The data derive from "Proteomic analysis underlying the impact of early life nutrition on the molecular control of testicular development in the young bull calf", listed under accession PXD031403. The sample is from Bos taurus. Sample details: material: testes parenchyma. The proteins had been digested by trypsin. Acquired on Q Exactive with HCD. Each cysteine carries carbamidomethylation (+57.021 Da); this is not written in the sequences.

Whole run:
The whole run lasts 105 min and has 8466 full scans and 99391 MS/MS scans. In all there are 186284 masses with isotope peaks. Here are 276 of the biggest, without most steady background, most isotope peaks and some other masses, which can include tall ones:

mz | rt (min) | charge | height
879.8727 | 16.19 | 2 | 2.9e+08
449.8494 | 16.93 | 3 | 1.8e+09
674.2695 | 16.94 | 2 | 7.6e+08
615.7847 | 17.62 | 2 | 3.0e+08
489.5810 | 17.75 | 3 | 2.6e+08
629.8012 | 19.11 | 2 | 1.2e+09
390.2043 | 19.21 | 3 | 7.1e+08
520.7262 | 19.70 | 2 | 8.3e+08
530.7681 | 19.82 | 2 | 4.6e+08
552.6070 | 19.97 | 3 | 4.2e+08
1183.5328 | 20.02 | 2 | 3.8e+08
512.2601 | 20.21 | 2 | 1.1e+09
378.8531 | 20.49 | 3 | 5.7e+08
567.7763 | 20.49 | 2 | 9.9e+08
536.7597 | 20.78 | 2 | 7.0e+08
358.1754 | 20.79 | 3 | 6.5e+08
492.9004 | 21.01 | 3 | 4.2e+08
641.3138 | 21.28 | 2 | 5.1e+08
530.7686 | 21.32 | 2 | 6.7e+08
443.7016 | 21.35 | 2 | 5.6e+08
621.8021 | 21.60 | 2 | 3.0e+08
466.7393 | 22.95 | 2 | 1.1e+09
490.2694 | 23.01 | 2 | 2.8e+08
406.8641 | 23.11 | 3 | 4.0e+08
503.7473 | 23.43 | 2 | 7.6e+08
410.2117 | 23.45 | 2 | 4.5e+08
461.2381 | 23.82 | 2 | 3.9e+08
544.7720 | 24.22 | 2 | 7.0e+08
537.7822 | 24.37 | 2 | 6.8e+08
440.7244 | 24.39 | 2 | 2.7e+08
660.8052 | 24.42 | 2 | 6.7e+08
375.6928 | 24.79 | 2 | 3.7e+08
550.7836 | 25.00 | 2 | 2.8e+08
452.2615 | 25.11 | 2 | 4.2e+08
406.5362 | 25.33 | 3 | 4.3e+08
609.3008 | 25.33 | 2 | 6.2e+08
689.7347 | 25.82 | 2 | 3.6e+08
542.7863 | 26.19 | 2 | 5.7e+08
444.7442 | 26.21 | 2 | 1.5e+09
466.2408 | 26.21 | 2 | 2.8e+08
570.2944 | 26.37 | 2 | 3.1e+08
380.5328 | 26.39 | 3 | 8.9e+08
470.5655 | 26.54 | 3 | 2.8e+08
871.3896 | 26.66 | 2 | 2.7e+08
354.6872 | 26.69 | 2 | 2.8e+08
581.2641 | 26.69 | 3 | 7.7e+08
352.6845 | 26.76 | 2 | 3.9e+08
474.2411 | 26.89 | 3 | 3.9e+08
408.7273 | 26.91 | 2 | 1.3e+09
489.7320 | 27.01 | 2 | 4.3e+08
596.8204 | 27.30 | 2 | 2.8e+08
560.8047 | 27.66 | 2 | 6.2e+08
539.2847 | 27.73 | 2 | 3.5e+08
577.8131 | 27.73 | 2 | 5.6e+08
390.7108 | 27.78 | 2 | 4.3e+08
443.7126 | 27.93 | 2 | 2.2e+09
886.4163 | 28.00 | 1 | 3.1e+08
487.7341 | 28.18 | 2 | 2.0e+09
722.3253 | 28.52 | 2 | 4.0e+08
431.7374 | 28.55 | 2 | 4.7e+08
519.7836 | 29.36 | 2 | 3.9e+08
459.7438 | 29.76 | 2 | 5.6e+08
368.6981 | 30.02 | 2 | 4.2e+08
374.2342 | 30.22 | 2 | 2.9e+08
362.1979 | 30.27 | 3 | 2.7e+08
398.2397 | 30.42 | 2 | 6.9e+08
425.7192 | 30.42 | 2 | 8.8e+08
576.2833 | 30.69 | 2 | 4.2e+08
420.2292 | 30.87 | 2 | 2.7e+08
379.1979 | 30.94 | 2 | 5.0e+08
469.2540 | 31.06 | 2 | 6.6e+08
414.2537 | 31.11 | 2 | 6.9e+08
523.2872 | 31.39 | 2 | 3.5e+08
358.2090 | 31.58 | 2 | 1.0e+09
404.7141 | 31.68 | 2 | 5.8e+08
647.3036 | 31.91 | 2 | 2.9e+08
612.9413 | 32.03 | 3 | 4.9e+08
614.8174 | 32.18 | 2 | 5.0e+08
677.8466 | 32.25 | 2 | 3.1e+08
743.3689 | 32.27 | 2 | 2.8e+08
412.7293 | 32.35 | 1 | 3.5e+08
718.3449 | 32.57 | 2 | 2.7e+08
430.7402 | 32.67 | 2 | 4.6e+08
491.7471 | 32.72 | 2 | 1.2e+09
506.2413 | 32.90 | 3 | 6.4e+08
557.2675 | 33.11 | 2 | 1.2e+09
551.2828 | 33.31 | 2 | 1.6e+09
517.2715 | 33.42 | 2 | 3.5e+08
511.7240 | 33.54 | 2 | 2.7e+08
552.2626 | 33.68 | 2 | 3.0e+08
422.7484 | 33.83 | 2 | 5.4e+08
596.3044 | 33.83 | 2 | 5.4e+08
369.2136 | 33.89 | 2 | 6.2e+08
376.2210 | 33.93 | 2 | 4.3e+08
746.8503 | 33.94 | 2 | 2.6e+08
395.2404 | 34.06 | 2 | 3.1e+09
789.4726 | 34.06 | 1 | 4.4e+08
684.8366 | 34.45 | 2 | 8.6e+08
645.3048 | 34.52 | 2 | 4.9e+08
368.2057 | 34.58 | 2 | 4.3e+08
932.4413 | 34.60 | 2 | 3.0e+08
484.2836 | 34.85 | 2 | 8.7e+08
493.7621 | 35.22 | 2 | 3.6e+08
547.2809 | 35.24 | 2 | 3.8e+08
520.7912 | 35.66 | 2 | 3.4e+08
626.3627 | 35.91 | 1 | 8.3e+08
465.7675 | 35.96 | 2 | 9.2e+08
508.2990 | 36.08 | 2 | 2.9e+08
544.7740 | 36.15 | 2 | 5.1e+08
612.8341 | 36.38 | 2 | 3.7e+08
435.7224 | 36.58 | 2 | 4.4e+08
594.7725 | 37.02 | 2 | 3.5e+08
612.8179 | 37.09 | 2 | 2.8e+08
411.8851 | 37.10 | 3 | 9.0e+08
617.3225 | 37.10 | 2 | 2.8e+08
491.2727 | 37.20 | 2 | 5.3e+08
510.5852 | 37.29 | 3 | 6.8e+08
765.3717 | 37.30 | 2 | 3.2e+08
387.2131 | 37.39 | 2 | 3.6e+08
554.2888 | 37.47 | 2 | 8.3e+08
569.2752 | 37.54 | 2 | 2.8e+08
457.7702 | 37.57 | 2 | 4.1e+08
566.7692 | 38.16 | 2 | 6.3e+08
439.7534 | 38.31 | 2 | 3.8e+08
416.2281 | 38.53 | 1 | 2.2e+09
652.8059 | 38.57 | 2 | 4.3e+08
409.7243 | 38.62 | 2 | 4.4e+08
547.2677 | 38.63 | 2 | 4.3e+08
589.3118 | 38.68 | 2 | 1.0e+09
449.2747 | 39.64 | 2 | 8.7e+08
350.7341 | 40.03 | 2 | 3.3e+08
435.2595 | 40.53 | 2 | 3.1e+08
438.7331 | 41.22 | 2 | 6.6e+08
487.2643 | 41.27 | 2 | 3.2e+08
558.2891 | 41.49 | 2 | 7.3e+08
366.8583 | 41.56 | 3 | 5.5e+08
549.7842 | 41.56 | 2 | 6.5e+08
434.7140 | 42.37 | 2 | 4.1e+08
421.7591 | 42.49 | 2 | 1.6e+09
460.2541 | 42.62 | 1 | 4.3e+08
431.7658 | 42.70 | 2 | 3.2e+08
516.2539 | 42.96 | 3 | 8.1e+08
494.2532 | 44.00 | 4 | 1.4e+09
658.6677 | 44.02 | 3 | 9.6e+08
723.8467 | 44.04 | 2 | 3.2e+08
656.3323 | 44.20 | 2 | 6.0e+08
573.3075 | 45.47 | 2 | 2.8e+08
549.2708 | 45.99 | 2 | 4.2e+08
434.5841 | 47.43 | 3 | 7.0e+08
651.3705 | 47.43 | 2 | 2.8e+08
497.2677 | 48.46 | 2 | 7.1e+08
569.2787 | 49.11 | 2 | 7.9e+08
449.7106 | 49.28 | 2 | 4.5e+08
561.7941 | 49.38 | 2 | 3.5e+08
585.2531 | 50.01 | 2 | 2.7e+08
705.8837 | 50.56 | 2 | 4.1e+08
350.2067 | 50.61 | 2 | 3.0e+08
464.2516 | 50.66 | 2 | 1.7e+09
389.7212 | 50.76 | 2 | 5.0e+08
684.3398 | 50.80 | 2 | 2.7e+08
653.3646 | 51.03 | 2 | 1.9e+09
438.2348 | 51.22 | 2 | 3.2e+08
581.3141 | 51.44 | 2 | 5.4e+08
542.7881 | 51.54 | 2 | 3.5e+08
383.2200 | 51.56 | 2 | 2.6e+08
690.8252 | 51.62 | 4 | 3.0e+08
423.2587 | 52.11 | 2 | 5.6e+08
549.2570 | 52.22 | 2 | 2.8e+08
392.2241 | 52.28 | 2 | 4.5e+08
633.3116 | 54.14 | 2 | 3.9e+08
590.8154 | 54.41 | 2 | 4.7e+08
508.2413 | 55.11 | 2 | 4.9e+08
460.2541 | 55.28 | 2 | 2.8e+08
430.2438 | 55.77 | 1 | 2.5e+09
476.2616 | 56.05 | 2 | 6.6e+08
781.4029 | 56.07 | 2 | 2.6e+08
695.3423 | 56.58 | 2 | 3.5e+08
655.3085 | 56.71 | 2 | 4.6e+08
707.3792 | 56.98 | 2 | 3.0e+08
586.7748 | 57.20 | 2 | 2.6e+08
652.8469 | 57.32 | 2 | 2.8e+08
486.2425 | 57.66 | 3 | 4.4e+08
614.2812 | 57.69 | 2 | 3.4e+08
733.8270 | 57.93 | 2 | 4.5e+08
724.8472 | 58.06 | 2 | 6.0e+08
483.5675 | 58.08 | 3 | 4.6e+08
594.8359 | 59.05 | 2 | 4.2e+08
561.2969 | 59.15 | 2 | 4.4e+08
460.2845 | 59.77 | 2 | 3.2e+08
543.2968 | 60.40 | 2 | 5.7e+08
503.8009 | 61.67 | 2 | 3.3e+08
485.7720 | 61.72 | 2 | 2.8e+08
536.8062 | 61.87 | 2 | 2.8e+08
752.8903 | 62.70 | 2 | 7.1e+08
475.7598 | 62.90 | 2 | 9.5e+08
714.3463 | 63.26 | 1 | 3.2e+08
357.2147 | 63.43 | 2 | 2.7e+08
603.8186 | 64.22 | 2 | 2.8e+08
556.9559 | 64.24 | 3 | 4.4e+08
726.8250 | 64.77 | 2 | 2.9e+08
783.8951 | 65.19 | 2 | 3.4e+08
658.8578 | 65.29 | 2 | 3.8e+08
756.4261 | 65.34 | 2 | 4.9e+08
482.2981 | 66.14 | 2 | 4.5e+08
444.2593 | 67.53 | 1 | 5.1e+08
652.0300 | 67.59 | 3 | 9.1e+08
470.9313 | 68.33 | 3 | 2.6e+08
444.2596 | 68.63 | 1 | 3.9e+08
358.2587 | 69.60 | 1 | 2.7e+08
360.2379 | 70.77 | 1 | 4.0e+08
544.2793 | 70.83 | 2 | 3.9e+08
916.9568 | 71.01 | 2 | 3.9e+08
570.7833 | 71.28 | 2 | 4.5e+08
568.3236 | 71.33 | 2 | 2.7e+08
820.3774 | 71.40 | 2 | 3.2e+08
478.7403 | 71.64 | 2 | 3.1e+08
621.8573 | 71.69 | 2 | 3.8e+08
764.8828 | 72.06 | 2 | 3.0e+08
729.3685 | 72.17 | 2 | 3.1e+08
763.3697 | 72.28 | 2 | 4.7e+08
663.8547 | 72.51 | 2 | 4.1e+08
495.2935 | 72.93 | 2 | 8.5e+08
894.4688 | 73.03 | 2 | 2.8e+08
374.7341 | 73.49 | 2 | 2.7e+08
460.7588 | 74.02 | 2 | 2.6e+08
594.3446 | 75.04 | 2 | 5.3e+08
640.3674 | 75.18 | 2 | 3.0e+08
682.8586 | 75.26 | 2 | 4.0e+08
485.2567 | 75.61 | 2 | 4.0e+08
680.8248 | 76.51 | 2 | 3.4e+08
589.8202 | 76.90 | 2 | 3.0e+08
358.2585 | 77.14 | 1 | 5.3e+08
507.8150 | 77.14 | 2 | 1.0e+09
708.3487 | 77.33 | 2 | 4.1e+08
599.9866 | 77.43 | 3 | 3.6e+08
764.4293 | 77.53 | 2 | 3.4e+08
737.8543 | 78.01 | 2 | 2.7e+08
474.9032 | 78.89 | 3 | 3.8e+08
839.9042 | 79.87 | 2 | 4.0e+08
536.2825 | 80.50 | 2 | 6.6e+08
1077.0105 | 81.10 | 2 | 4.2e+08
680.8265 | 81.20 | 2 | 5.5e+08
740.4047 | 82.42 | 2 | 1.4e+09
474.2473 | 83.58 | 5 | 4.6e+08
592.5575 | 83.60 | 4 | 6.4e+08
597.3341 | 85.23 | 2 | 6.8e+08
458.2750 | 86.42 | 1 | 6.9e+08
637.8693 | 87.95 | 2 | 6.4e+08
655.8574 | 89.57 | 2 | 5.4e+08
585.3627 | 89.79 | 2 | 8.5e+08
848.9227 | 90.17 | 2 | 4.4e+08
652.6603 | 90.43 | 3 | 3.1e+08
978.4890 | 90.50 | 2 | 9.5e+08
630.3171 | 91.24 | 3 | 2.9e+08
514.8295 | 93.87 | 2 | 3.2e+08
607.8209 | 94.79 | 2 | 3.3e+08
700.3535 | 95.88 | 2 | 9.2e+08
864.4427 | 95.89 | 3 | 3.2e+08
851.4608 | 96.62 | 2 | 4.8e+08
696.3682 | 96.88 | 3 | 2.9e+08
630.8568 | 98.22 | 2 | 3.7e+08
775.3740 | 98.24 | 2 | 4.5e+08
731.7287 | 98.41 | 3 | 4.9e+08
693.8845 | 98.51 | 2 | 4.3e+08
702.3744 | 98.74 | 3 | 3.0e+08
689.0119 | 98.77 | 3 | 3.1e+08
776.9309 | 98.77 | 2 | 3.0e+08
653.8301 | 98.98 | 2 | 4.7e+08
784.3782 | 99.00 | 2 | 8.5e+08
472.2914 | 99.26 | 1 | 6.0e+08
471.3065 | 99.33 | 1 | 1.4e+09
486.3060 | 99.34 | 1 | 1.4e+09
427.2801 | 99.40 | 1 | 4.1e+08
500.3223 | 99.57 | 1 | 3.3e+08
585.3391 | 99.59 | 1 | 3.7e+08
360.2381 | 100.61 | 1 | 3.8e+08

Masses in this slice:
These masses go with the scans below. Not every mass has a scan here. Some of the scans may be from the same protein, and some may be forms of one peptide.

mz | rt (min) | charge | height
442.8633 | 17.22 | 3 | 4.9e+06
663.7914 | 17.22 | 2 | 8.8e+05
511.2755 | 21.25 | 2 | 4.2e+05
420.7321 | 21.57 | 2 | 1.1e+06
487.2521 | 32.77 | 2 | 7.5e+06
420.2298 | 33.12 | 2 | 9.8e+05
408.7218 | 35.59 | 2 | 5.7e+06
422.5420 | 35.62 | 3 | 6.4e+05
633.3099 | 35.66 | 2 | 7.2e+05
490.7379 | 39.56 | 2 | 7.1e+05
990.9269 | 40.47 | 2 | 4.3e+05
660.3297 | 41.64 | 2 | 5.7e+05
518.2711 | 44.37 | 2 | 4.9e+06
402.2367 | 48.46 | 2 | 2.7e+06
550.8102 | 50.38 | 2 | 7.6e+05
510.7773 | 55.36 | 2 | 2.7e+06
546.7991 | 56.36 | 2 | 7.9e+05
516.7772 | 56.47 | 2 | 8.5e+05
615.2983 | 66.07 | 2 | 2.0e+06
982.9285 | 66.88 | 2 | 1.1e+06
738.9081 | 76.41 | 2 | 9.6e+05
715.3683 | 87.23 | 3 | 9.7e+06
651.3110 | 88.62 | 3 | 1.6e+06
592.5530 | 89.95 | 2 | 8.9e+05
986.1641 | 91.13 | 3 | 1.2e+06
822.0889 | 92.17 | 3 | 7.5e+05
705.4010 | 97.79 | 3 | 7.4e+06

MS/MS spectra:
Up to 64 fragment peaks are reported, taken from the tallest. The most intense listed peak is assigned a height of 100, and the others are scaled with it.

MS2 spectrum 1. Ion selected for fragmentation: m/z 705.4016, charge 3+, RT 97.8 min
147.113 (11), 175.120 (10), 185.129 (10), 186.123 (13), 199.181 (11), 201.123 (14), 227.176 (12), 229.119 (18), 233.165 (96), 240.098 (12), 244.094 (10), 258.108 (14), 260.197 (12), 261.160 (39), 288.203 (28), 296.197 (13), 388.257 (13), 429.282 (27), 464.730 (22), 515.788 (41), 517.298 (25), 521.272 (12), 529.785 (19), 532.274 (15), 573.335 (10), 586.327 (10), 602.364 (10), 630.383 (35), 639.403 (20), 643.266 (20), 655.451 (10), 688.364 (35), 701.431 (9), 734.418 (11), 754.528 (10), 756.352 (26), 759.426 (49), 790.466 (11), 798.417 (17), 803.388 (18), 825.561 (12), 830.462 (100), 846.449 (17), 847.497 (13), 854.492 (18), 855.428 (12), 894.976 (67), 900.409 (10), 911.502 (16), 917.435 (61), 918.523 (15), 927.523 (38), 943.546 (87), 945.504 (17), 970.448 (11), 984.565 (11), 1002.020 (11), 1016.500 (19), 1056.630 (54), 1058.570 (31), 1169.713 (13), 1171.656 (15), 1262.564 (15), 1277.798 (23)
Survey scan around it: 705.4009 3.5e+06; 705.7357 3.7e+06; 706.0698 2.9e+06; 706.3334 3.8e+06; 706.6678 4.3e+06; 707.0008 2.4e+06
Proposed sequence: no confident match

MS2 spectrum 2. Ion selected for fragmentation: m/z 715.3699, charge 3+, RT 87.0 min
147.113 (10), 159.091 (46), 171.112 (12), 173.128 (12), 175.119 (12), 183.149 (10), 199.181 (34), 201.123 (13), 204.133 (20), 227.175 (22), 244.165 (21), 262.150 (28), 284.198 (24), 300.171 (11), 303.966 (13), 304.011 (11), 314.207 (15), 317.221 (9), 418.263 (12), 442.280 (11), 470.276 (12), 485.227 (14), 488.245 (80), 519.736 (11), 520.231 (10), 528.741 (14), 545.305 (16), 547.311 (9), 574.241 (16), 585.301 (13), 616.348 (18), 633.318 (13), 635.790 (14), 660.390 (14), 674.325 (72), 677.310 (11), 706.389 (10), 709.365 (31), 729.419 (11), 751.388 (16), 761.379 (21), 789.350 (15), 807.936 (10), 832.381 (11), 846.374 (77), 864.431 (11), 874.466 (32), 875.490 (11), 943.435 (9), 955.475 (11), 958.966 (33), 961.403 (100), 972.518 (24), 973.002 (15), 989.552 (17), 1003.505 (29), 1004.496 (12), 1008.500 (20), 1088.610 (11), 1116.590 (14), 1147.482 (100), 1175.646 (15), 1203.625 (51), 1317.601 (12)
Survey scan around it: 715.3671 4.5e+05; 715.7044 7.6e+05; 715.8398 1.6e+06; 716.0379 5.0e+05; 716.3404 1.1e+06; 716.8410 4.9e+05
Proposed sequence: KVCIN(deam)SEHSVDTLLETLGK
Probability correct: 90%
Could also be: n/a
Source protein: Copper transport protein ATOX1 (ATOX1, Q3T0E0)
Fragment ions:
147.113 y1
201.123 y4-NH3^2
204.133 y2
317.221 y3
418.263 y4
485.227 b8^2
519.736 b9-H2O^2
520.231 b9-NH3^2
528.741 b9^2
547.311 y5
635.790 b11^2
660.390 y6
677.310 b12-H2O^2
709.365 parent-H2O^3
832.381 b7
958.966 y17^2
972.518 y9-NH3
989.552 y9
1008.500 y18^2
1088.610 y10
1175.646 y11

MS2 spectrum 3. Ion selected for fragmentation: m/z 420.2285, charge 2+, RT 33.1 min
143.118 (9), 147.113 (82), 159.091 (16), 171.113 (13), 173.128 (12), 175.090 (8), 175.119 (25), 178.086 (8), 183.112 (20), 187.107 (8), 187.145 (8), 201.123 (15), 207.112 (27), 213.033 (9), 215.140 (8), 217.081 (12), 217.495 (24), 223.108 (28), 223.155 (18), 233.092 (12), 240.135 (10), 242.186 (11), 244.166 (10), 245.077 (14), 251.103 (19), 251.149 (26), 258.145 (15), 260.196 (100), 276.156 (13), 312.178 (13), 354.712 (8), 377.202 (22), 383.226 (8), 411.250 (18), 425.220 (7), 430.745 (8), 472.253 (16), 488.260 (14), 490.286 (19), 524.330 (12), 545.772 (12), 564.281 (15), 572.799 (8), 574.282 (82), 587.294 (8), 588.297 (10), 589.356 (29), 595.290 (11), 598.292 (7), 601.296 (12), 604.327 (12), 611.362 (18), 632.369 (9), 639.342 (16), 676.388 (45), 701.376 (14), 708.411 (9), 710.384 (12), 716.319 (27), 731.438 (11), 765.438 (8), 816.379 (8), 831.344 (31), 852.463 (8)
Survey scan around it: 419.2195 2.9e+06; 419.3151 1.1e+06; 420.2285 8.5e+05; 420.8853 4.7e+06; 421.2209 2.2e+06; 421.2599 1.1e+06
Proposed sequence: YSVLTEK
Probability correct: 99%
Could also be: n/a
Source protein: Cysteine protease ATG4B (ATG4B, Q6PZ03)
Fragment ions:
147.113 y1
223.108 a2
233.092 b2-H2O
251.103 b2
258.145 y2-H2O
276.156 y2
377.202 y3
490.286 y4
589.356 y5
676.388 y6

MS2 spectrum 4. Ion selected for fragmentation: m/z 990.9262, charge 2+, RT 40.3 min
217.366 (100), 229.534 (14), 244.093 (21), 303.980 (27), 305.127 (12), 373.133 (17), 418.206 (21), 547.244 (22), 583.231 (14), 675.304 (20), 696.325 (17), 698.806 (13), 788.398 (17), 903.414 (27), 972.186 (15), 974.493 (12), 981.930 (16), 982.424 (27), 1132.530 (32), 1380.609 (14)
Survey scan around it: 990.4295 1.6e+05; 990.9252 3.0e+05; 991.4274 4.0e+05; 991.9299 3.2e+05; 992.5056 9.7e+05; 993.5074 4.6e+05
Proposed sequence: QDELDTM(ox)TQDLQEQDR
Probability correct: 99%
Could also be: n/a
Source protein: Protein PML (PML, A0A3Q1M8R6)
Fragment ions:
244.093 b2
373.133 b3
418.206 y3
547.244 y4
583.231 b5-H2O
675.304 y5
788.398 y6
903.414 y7
981.930 parent-H2O^2
982.424 parent-NH3^2
1132.530 y9
1380.609 y11

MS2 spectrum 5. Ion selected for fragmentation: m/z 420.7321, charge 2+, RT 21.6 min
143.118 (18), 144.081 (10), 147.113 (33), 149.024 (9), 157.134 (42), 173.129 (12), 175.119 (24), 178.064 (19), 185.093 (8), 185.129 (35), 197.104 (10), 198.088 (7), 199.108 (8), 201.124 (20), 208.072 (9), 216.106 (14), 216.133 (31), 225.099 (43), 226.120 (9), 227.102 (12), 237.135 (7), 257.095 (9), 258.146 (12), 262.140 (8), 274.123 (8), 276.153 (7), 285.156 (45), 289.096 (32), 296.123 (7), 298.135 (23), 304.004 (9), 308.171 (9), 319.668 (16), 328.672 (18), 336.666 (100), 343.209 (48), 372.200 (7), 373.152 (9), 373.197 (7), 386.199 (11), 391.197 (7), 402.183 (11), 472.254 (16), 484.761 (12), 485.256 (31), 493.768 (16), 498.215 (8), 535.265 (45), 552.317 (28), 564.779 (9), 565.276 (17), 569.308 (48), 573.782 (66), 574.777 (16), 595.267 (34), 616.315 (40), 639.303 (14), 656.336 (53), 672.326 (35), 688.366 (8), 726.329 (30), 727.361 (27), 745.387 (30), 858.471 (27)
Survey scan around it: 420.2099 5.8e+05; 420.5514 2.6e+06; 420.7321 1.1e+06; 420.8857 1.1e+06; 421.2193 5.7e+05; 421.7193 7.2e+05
Proposed sequence: LASPEPAR
Probability correct: 99%
Could also be: n/a
Source protein: Dynein axonemal assembly factor 5 (DNAAF5, G3N314)
Fragment ions:
157.134 a2
175.119 y1
185.129 b2
276.153 y5-H2O^2
285.156 y5^2
319.668 y6-H2O^2
328.672 y6^2
343.209 y3
472.254 y4
569.308 y5
639.303 y6-NH3
656.336 y6

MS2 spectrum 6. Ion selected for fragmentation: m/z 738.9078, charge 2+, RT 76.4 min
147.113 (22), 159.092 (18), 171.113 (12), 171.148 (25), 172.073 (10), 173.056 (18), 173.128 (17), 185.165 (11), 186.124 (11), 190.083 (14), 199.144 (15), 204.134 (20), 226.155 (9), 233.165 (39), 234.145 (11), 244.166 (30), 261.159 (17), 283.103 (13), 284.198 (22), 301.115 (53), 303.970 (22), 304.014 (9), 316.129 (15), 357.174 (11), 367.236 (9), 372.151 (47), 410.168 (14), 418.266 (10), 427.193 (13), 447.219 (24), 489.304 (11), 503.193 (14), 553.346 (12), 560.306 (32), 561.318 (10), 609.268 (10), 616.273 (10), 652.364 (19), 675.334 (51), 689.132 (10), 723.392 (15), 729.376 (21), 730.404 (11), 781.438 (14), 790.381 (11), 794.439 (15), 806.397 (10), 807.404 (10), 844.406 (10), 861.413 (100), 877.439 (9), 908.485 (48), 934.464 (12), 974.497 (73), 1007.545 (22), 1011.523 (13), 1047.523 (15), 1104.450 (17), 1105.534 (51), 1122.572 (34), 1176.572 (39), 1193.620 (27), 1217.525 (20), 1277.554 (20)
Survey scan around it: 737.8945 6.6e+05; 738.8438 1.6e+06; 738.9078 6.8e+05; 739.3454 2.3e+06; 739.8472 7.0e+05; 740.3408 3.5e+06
Proposed sequence: LGLADVNAAYAGTLK
Probability correct: 99%
Could also be: n/a
Source protein: Cysteine protease ATG4B (ATG4B, Q6PZ03)
Fragment ions:
147.113 y1
171.113 b2
284.198 b3
357.174 internal GLAD
418.266 y4
489.304 y5
652.364 y6
723.392 y7
730.404 parent-NH3^2
794.439 y8
908.485 y9
1007.545 y10
1105.534 y11-NH3
1122.572 y11
1176.572 y12-NH3
1193.620 y12
Probably co-isolated: DGQAMLWDLNEGK (2+), giving b2 173.056, y2 204.134, b3 301.115, b4 372.151, y4 447.219, b5 503.193, y5 560.306, b6 616.273, y6 675.334, y7 861.413, y8 974.497

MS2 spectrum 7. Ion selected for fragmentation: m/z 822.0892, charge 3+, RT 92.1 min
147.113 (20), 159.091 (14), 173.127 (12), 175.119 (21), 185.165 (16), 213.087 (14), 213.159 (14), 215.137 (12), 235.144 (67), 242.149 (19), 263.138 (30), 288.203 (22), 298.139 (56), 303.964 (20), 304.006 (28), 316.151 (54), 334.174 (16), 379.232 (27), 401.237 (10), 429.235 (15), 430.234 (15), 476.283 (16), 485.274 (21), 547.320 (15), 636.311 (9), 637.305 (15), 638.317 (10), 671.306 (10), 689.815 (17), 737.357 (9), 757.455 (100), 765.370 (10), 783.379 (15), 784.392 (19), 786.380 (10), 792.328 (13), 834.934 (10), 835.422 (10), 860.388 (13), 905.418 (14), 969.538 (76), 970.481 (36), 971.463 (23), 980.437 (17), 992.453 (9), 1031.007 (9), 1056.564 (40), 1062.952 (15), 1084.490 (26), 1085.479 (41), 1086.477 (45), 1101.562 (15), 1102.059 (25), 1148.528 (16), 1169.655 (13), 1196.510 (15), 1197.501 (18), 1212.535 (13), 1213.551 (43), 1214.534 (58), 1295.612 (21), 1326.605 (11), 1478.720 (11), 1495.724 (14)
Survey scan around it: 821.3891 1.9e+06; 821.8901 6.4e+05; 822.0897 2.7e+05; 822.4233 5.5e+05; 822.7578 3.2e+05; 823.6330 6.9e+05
Proposed sequence: YVAAVYEHQSFLSPDPLALTSR
Probability correct: 99%
Could also be: n/a
Source protein: Biotinidase (BTD, A6QQ07)
Fragment ions:
175.119 y1
235.144 a2
242.149 internal VAA
263.138 b2
334.174 b3
379.232 y7^2
476.283 y4
485.274 y9^2
547.320 y5
757.455 y7
834.934 y15^2
969.538 y9
1056.564 y10
1101.562 y20^2
1102.059 b20^2
1148.528 b10
1169.655 y11
1295.612 b11
1495.724 b13

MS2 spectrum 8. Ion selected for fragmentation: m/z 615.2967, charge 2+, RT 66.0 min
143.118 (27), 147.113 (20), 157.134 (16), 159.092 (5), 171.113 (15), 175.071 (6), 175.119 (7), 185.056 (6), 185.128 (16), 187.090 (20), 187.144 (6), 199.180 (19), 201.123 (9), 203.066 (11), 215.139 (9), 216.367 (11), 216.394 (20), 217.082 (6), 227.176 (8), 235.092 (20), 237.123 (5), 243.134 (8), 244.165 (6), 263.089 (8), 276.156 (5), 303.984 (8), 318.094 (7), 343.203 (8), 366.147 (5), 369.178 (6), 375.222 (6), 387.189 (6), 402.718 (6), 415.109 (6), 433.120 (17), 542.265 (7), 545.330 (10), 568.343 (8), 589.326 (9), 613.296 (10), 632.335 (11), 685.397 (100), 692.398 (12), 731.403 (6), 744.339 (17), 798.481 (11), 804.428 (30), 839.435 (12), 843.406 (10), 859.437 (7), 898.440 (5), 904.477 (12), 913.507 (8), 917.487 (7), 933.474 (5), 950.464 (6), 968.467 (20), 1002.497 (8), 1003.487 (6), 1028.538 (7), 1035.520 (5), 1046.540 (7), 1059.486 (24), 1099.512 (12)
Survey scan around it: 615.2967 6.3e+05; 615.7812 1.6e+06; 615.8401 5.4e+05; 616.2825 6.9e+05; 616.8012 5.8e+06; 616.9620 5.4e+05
Proposed sequence: AVDTVMAYMTK
Probability correct: 99%
Could also be: n/a
Source protein: Glycerophosphocholine choline phosphodiesterase ENPP6 (ENPP6, F1N5C8)
Fragment ions:
143.118 a2
147.113 y1
171.113 b2
369.178 b4-H2O
387.189 b4
542.265 y4
613.296 y5
744.339 y6
843.406 y7
1059.486 y9
Probably co-isolated: MMEM(ox)FGLVEK (2+), giving b2 263.089, y2 276.156, y3 375.222, y5 545.330, y6 692.398, y7 839.435, y9 1099.512

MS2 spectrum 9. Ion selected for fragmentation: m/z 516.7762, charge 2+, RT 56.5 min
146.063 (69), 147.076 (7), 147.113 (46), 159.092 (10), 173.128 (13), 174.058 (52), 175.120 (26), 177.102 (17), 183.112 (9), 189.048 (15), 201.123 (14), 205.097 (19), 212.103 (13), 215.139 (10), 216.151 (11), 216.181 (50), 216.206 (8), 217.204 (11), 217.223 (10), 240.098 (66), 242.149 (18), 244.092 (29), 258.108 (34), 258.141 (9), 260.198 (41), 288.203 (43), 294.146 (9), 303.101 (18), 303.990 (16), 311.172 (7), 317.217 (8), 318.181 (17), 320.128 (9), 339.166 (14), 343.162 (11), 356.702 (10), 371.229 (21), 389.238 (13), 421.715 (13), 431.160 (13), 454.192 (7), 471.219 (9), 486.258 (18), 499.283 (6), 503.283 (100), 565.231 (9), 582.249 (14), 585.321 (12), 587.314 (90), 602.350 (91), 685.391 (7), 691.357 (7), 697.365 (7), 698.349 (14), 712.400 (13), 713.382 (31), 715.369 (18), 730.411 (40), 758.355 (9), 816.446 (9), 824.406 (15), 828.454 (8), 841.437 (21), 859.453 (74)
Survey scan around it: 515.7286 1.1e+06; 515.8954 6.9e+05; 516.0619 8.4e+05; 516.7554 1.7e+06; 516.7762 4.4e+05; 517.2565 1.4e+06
Proposed sequence: GFIQPSDLR
Probability correct: 98%
Could also be: n/a
Source protein: Zinc finger and SCAN domain containing 5B (LOC104968500, A0AAA9SGM4)
Fragment ions:
175.120 y1
177.102 a2
205.097 b2
288.203 y2
318.181 b3
587.314 y5
697.365 y6-H2O
698.349 y6-NH3
715.369 y6
828.454 y7

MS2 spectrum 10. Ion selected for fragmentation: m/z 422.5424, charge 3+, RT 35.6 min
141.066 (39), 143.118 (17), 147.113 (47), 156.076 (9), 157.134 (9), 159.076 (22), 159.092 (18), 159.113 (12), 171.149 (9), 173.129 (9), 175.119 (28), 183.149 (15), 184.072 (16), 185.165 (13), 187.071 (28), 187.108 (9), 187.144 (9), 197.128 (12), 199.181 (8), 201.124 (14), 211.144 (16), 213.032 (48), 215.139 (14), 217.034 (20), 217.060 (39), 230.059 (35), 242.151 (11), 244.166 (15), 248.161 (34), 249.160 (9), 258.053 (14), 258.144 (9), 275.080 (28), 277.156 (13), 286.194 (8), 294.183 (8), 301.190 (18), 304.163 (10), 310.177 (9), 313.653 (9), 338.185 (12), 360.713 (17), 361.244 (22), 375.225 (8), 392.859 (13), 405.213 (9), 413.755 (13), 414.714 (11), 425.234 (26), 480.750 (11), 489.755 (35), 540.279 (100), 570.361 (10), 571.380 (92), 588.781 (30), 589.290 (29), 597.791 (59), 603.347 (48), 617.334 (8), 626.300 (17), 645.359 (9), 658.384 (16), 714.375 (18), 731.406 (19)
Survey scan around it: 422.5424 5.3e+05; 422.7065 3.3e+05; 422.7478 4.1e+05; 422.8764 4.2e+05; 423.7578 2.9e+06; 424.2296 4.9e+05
Proposed sequence: ADTEEFIRER
Probability correct: 99%
Could also be: n/a
Source protein: Protein PML (PML, A0A3Q1M8R6)
Fragment ions:
159.076 a2
175.119 y1
187.071 b2
304.163 y2
360.713 y5^2
425.234 y6^2
480.750 y7-H2O^2
489.755 y7^2
540.279 y8^2
588.781 y9-H2O^2
597.791 y9^2

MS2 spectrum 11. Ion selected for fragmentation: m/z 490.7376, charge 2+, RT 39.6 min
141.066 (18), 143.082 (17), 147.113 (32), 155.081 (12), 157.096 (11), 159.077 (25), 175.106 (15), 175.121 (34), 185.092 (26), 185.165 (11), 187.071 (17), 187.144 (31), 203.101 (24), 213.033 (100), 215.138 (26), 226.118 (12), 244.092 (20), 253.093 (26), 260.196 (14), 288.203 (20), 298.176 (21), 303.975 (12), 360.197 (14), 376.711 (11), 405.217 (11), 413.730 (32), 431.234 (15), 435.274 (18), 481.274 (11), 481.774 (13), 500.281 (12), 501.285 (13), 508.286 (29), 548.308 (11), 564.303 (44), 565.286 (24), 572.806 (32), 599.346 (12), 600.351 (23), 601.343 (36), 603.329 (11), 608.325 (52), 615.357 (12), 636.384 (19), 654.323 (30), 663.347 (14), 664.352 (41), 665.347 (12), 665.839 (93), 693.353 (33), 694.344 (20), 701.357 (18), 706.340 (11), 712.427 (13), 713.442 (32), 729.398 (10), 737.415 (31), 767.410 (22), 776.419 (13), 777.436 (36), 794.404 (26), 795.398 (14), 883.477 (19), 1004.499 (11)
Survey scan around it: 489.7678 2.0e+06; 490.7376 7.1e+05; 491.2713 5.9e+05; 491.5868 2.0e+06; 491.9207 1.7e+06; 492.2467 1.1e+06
Proposed sequence: ADTEEFIR
Probability correct: 90%
Could also be: n/a
Source protein: Protein PML (PML, A0A3Q1M8R6)
Fragment ions:
159.077 a2
175.121 y1
187.071 b2
288.203 y2
435.274 y3
564.303 y4
693.353 y5
794.404 y6

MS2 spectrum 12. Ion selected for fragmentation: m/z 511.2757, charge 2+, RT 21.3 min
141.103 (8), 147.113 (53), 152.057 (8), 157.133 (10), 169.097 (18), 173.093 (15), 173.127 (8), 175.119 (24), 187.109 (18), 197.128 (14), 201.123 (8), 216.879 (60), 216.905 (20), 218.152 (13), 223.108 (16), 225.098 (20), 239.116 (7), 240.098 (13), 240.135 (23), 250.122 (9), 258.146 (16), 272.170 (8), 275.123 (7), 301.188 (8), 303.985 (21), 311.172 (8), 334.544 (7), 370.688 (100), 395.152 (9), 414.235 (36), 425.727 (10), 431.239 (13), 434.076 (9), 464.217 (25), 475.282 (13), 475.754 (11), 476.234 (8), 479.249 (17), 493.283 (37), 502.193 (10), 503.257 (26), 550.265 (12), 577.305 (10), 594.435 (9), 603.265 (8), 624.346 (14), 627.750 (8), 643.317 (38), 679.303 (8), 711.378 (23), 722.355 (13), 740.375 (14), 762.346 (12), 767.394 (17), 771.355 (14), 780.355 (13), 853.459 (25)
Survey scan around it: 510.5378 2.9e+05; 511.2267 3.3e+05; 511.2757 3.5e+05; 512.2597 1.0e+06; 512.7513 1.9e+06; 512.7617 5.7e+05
Proposed sequence: APAASGPTPPR
Probability correct: 99%
Could also be: n/a
Source protein: Sterol regulatory element-binding protein 2 (SREBF2, F1ML06)
Fragment ions:
141.103 a2
169.097 b2
175.119 y1
240.135 b3
272.170 y2
311.172 b4
475.754 y10^2
624.346 y6
711.378 y7
853.459 y9

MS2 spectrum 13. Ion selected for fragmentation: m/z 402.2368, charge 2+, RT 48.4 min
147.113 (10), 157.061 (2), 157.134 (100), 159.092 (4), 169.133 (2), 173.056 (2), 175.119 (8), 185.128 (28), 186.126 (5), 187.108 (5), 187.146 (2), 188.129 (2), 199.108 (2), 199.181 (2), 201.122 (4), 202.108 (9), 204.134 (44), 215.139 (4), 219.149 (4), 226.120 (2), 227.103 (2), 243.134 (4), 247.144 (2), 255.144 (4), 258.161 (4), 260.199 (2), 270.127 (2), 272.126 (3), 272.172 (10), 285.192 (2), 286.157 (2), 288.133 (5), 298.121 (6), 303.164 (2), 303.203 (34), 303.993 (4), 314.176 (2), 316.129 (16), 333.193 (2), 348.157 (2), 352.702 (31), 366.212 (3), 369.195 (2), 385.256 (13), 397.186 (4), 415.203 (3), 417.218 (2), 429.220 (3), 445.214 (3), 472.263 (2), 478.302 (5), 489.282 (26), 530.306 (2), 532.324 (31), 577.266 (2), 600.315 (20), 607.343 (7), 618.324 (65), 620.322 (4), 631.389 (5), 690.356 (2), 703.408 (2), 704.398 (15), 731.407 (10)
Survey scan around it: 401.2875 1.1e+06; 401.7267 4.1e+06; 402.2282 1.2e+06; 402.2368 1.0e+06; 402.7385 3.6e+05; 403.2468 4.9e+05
Proposed sequence: VPEAFLK
Probability correct: 90%
Could also be: n/a
Source protein: NAD(P)H oxidoreductase RTN4IP1, mitochondrial (RTN4IP1, Q0VC50)
Fragment ions:
147.113 y1
169.133 a2
260.199 y2
352.702 y6^2
478.302 y4
607.343 y5
704.398 y6

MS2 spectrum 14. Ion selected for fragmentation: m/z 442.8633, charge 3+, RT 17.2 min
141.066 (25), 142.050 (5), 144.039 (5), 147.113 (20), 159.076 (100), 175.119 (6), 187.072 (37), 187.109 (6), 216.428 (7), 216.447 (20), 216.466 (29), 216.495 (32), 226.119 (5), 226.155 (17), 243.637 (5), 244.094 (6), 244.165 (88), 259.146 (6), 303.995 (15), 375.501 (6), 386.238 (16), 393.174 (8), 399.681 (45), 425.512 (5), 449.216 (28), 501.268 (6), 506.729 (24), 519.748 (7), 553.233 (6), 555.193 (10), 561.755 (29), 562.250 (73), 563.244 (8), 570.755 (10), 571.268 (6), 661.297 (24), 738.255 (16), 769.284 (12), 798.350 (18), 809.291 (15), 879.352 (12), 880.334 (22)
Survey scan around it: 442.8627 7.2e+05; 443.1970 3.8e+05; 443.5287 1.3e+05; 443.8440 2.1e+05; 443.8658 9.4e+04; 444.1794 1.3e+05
Proposed sequence: DAQDVHCDAAPK
Probability correct: 99%
Could also be: n/a
Source protein: Biotinidase (BTD, A6QQ07)
Fragment ions:
147.113 y1
159.076 a2
187.072 b2
226.155 y2-H2O
244.094 internal QD
244.165 y2
386.238 y4
399.681 y7^2
449.216 y8^2
501.268 y5
506.729 y9^2
561.755 y10-H2O^2
562.250 y10-NH3^2
570.755 y10^2
661.297 y6
798.350 y7
809.291 b7-NH3

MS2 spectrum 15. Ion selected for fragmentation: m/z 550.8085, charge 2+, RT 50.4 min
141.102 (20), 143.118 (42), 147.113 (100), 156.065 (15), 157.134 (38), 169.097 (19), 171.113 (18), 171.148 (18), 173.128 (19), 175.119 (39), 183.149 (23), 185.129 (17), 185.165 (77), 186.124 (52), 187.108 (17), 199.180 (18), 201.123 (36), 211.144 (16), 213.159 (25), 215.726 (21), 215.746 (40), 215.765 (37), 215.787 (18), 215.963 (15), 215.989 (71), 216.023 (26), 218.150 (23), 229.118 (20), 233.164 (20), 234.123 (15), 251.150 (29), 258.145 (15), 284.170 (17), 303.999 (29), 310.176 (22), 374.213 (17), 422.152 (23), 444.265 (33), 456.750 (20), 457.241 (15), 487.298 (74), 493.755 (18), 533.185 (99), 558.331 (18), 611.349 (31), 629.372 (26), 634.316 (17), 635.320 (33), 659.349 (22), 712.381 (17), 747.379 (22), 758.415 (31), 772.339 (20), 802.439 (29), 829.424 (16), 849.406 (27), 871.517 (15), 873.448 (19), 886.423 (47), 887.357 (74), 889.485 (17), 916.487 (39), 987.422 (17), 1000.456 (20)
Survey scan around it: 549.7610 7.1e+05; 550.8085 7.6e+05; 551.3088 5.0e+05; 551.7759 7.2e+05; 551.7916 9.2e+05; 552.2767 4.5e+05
Proposed sequence: ALSAEAALAGAR
Probability correct: 99%
Could also be: n/a
Source protein: type I protein arginine methyltransferase (PRMT3, A0AAA9TBQ5)
Fragment ions:
157.134 a2
175.119 y1
185.129 b2
374.213 y4
487.298 y5
558.331 y6
629.372 y7
758.415 y8
916.487 y10

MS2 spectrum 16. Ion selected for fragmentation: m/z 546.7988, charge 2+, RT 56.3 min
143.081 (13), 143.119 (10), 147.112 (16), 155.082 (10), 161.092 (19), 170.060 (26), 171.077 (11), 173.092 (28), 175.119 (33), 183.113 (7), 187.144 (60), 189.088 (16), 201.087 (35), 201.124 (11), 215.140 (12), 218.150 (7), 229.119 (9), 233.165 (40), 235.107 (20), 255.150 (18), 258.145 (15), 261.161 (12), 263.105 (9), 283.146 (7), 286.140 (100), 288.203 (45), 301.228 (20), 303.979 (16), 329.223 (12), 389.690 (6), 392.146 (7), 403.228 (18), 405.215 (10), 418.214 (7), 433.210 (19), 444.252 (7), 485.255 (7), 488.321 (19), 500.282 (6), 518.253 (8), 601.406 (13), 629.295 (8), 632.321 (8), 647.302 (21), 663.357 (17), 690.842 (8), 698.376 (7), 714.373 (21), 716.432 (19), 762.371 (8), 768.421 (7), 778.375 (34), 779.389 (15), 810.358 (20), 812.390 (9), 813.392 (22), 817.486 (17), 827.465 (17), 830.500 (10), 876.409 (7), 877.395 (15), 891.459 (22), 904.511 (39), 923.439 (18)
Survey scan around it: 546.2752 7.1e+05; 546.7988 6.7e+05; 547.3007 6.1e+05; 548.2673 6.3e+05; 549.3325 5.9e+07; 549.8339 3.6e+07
Proposed sequence: STSTDISLLR
Probability correct: 99%
Could also be: n/a
Source protein: SECIS binding protein 2 (SECISBP2, A0A3Q1N285)
Fragment ions:
161.092 a2
171.077 b2-H2O
175.119 y1
189.088 b2
288.203 y2
444.252 y8-NH3^2
488.321 y4
601.406 y5
716.432 y6
817.486 y7
904.511 y8

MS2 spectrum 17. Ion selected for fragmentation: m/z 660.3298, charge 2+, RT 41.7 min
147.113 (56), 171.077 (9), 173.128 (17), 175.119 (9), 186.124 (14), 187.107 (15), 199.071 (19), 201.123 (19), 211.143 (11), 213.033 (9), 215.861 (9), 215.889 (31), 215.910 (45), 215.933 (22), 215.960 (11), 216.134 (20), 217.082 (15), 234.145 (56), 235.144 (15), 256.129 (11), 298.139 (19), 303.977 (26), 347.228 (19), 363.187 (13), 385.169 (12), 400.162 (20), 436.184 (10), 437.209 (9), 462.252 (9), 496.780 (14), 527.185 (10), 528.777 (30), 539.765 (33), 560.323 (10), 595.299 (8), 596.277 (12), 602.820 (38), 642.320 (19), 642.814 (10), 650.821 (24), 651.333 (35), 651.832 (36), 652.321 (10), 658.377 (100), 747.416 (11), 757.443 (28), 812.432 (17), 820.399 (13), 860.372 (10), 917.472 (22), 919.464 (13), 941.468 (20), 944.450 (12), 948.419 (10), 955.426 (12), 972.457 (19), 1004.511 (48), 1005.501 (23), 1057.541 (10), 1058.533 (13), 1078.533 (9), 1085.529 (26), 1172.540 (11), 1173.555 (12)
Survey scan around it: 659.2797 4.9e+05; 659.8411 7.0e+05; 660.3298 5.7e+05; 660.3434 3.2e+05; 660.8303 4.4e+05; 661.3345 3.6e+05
Proposed sequence: ESVSCVPVVESK
Probability correct: 99%
Could also be: n/a
Source protein: SECIS binding protein 2 (SECISBP2, A0A3Q1N285)
Fragment ions:
147.113 y1
199.071 b2-H2O
216.134 y2-H2O
217.082 b2
234.145 y2
298.139 b3-H2O
363.187 y3
385.169 b4-H2O
462.252 y4
651.333 parent-H2O^2
651.832 parent-H2O^2 13C
658.377 y6
757.443 y7
917.472 y8
1004.511 y9
1173.555 b11

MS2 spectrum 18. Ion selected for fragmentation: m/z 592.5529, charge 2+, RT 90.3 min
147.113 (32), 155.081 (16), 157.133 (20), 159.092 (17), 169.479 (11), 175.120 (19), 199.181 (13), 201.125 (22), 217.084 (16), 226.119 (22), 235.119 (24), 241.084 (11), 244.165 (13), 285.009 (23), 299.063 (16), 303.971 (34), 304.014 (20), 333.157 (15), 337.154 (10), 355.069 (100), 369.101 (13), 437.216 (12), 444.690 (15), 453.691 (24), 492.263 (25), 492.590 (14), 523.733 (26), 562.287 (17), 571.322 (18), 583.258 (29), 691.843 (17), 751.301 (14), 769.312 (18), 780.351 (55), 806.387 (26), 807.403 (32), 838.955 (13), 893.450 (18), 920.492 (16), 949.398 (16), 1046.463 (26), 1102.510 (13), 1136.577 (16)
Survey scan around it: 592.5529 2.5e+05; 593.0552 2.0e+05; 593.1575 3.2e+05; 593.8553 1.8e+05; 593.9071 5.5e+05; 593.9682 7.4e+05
Proposed sequence: no confident match

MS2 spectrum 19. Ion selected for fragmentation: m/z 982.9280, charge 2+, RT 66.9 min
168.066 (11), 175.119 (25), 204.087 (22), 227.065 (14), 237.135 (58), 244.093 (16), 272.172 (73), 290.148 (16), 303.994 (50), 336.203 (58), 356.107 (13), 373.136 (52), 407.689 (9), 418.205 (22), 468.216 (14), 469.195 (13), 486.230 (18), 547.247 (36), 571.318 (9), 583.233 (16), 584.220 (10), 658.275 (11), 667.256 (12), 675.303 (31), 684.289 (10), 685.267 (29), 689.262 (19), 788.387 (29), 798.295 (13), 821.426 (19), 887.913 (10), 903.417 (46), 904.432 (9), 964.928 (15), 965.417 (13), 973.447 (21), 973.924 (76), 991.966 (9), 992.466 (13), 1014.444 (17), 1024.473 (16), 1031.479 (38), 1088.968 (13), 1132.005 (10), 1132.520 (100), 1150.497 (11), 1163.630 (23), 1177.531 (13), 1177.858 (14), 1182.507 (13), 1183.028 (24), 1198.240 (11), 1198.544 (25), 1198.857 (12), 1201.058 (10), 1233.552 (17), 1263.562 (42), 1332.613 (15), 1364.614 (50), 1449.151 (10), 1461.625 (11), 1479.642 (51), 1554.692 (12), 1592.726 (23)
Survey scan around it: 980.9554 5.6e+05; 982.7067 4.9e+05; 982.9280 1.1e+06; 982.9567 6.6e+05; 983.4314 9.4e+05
Against scan 4, the neutral mass is about 16.00 Da lighter. The peaks in common include scan 4's b2, b3, y3, y4, y5, y6, y7 and y9. Moved by the same mass: that scan's y11 to 1364.614.
Proposed sequence: QDELDTMTQDLQEQDR
Probability correct: 99%
Could also be: n/a
Source protein: Protein PML (PML, A0A3Q1M8R6)
Fragment ions:
175.119 y1
227.065 b2-NH3
244.093 b2
290.148 y2
356.107 b3-NH3
373.136 b3
418.205 y3
468.216 b4-H2O
469.195 b4-NH3
547.247 y4
583.233 b5-H2O
584.220 b5-NH3
658.275 y5-NH3
675.303 y5
684.289 b6-H2O
685.267 b6-NH3
788.387 y6
903.417 y7
973.924 parent-H2O^2
1014.444 y8-NH3
1031.479 y8
1132.520 y9
1263.562 y10
1364.614 y11
1461.625 y12-H2O
1479.642 y12
1592.726 y13

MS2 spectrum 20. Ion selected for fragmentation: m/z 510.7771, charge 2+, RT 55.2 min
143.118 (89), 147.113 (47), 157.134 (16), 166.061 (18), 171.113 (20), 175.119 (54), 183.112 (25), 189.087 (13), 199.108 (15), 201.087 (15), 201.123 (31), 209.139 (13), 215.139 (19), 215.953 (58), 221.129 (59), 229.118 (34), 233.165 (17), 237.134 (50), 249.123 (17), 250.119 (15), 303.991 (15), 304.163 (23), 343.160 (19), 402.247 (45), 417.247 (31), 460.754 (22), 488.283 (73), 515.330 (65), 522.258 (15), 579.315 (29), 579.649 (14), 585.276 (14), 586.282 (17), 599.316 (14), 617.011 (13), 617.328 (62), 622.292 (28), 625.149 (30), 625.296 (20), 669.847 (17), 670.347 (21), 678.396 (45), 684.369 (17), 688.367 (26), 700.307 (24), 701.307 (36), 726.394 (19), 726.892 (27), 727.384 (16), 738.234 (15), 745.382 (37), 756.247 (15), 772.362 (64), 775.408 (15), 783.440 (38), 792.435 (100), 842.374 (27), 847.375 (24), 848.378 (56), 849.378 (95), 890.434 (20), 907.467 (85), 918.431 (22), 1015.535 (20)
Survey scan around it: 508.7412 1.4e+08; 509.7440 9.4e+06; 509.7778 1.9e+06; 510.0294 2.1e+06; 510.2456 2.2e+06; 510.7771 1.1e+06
Proposed sequence: LDNYINLR
Probability correct: 99%
Could also be: n/a
Source protein: Glycerophosphocholine choline phosphodiesterase ENPP6 (ENPP6, F1N5C8)
Fragment ions:
175.119 y1
201.123 a2
229.118 b2
343.160 b3
402.247 y3
515.330 y4
678.396 y5
775.408 y6-NH3
792.435 y6
890.434 y7-NH3
907.467 y7

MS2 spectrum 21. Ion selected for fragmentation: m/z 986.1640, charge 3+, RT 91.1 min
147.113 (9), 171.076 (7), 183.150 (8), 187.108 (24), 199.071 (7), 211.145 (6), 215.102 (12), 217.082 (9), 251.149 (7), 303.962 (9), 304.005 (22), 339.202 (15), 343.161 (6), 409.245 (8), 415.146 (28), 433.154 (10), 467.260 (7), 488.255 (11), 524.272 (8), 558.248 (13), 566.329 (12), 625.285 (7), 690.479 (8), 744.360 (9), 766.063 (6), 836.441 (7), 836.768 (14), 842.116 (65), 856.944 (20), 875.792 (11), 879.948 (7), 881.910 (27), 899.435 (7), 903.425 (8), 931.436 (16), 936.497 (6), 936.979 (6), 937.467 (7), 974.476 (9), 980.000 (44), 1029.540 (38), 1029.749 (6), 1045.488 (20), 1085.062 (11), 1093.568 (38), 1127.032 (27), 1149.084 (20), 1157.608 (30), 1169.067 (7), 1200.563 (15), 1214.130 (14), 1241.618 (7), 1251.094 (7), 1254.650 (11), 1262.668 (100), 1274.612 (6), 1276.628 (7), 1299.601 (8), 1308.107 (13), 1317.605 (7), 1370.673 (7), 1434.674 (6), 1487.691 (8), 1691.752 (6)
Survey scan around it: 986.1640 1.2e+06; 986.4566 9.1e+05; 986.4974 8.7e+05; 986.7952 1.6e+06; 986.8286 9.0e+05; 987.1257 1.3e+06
Proposed sequence: ESDTPLQQVSIEEILEEQRVEQQTK
Probability correct: 90%
Could also be: n/a
Source protein: U6 snRNA-associated Sm-like protein LSm1 (LSM1, Q5E9Z8)
Fragment ions:
147.113 y1
183.150 internal PL-CO
187.108 internal VS
199.071 b2-H2O
211.145 internal PL
217.082 b2
339.202 internal PLQ
415.146 b4-H2O
433.154 b4
467.260 internal PLQQ
566.329 internal PLQQV
625.285 b6-H2O
875.792 y22^3
879.948 y14^2
936.497 y15^2
980.000 y16^2
1029.540 y17^2
1085.062 y18-NH3^2
1093.568 y18^2
1149.084 y19-NH3^2
1157.608 y19^2
1214.130 y20^2
1262.668 y21^2
1274.612 y10
1370.673 y11-NH3
Probably co-isolated: DVQNTFYDIVAEQGAM(ox)EHAQAVDYVK (3+), giving b2 215.102, b3 343.161, y3 409.245, y4 524.272, b5 558.248, y13 1434.674

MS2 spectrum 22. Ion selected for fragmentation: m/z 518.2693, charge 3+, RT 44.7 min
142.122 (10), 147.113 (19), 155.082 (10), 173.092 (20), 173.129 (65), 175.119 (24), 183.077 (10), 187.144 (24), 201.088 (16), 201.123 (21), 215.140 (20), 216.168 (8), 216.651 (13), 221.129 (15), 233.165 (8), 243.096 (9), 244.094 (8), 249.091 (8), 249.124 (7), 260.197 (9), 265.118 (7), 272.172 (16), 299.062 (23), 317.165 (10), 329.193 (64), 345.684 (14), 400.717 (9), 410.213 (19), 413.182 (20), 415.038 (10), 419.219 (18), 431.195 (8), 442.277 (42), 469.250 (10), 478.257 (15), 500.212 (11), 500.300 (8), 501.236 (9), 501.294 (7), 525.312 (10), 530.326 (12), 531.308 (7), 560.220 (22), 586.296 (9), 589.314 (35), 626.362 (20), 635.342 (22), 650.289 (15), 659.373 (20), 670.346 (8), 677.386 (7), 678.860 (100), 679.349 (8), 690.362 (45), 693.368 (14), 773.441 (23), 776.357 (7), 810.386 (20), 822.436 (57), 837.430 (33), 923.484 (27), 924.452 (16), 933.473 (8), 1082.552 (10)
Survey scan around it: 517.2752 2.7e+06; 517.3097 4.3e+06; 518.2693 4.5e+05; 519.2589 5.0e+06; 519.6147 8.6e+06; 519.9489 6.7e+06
Proposed sequence: VHAASINPIDVNM(ox)R
Probability correct: 60%
Could also be: n/a
Source protein: NAD(P)H oxidoreductase RTN4IP1, mitochondrial (RTN4IP1, Q0VC50), if the peptide is right
Fragment ions:
175.119 y1
586.296 y5-CH4SO
650.289 y5
693.368 b7
Probably co-isolated: LTYENGVLK (2+), giving y1 147.113, b2 215.140, y2 260.197, y5 530.326, y6 659.373, y7 822.436, y8 923.484

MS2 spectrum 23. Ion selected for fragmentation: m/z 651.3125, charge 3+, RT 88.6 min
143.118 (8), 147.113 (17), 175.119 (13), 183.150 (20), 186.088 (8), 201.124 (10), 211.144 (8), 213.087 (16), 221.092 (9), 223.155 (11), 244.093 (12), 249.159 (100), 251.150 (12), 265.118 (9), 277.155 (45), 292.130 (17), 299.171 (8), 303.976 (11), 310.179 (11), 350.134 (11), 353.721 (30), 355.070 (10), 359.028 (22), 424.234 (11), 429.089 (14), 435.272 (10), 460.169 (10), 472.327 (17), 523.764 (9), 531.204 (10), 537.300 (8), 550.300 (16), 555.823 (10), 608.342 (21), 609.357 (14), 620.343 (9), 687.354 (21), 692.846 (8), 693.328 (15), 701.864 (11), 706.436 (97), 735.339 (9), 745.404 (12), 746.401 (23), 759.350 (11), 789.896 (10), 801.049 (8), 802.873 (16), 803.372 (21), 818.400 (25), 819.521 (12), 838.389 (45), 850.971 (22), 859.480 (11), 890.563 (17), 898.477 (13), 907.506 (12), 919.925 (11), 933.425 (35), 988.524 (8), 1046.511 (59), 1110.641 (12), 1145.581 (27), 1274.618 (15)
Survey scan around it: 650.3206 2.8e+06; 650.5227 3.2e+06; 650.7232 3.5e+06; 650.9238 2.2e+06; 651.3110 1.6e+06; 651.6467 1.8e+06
Proposed sequence: LYASDQEVLDMHDFLR
Probability correct: 99%
Could also be: n/a
Source protein: Protein PML (PML, A0A3Q1M8R6)
Fragment ions:
175.119 y1
244.093 internal DQ
249.159 a2
277.155 b2
435.272 y3
460.169 internal SDQE
523.764 y8^2
531.204 internal MHDF
550.300 y4
687.354 y5
692.846 y11-H2O^2
693.328 y11-NH3^2
759.350 y12^2
802.873 y13^2
803.372 y13^2 13C
818.400 y6
838.389 y14^2
919.925 y15^2
933.425 y7
1046.511 y8
1145.581 y9
1274.618 y10

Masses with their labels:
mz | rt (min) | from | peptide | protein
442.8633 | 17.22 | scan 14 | DAQDVHCDAAPK | BTD
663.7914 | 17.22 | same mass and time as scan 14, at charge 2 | DAQDVHCDAAPK | BTD
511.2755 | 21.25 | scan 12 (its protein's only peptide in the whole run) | APAASGPTPPR | SREBF2 (rests on one peptide)
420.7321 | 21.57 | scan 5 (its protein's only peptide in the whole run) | LASPEPAR | DNAAF5 (rests on one peptide)
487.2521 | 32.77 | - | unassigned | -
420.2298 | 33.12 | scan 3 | YSVLTEK | ATG4B
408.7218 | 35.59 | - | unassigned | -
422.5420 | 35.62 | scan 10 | ADTEEFIRER | PML
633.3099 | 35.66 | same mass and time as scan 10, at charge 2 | ADTEEFIRER | PML
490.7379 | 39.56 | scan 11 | ADTEEFIR | PML
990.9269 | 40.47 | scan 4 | QDELDTM(ox)TQDLQEQDR | PML
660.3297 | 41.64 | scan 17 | ESVSCVPVVESK | SECISBP2
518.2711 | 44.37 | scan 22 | VHAASINPIDVNM(ox)R (uncertain) | RTN4IP1, if the peptide is right
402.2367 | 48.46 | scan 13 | VPEAFLK | RTN4IP1
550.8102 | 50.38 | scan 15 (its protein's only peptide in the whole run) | ALSAEAALAGAR | PRMT3 (rests on one peptide)
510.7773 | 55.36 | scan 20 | LDNYINLR | ENPP6
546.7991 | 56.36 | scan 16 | STSTDISLLR | SECISBP2
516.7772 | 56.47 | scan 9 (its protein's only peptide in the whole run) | GFIQPSDLR | Zinc finger and SCAN domain containing 5B (A0AAA9SGM4) (rests on one peptide)
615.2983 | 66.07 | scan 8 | AVDTVMAYMTK | ENPP6
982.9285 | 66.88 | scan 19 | QDELDTMTQDLQEQDR | PML
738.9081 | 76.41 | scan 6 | LGLADVNAAYAGTLK | ATG4B
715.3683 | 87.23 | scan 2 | KVCIN(deam)SEHSVDTLLETLGK | ATOX1
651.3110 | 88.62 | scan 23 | LYASDQEVLDMHDFLR | PML
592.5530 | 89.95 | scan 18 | unassigned | -
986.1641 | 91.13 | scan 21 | ESDTPLQQVSIEEILEEQRVEQQTK | LSM1
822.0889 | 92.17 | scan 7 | YVAAVYEHQSFLSPDPLALTSR | BTD
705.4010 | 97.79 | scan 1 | unassigned | -

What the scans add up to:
- Scans 3 and 6: 2 peptides of Cysteine protease ATG4B (ATG4B, Q6PZ03). These scans cover residues 33-39 and 230-244 of its 393 residues.
- Scans 4, 10, 11, 19 and 23: 4 peptides of Protein PML (PML, A0A3Q1M8R6). These scans cover residues 237-252, 273-282 and 338-353 of its 871 residues.
- Scans 7 and 14: 2 peptides of Biotinidase (BTD, A6QQ07). These scans cover residues 40-61 and 356-367 of its 525 residues.
- Scans 8 and 20: 2 peptides of Glycerophosphocholine choline phosphodiesterase ENPP6 (ENPP6, F1N5C8). These scans cover residues 212-222 and 255-262 of its 445 residues.
- Scans 16 and 17: 2 peptides of SECIS binding protein 2 (SECISBP2, A0A3Q1N285). These scans cover residues 243-252 and 584-595 of its 881 residues.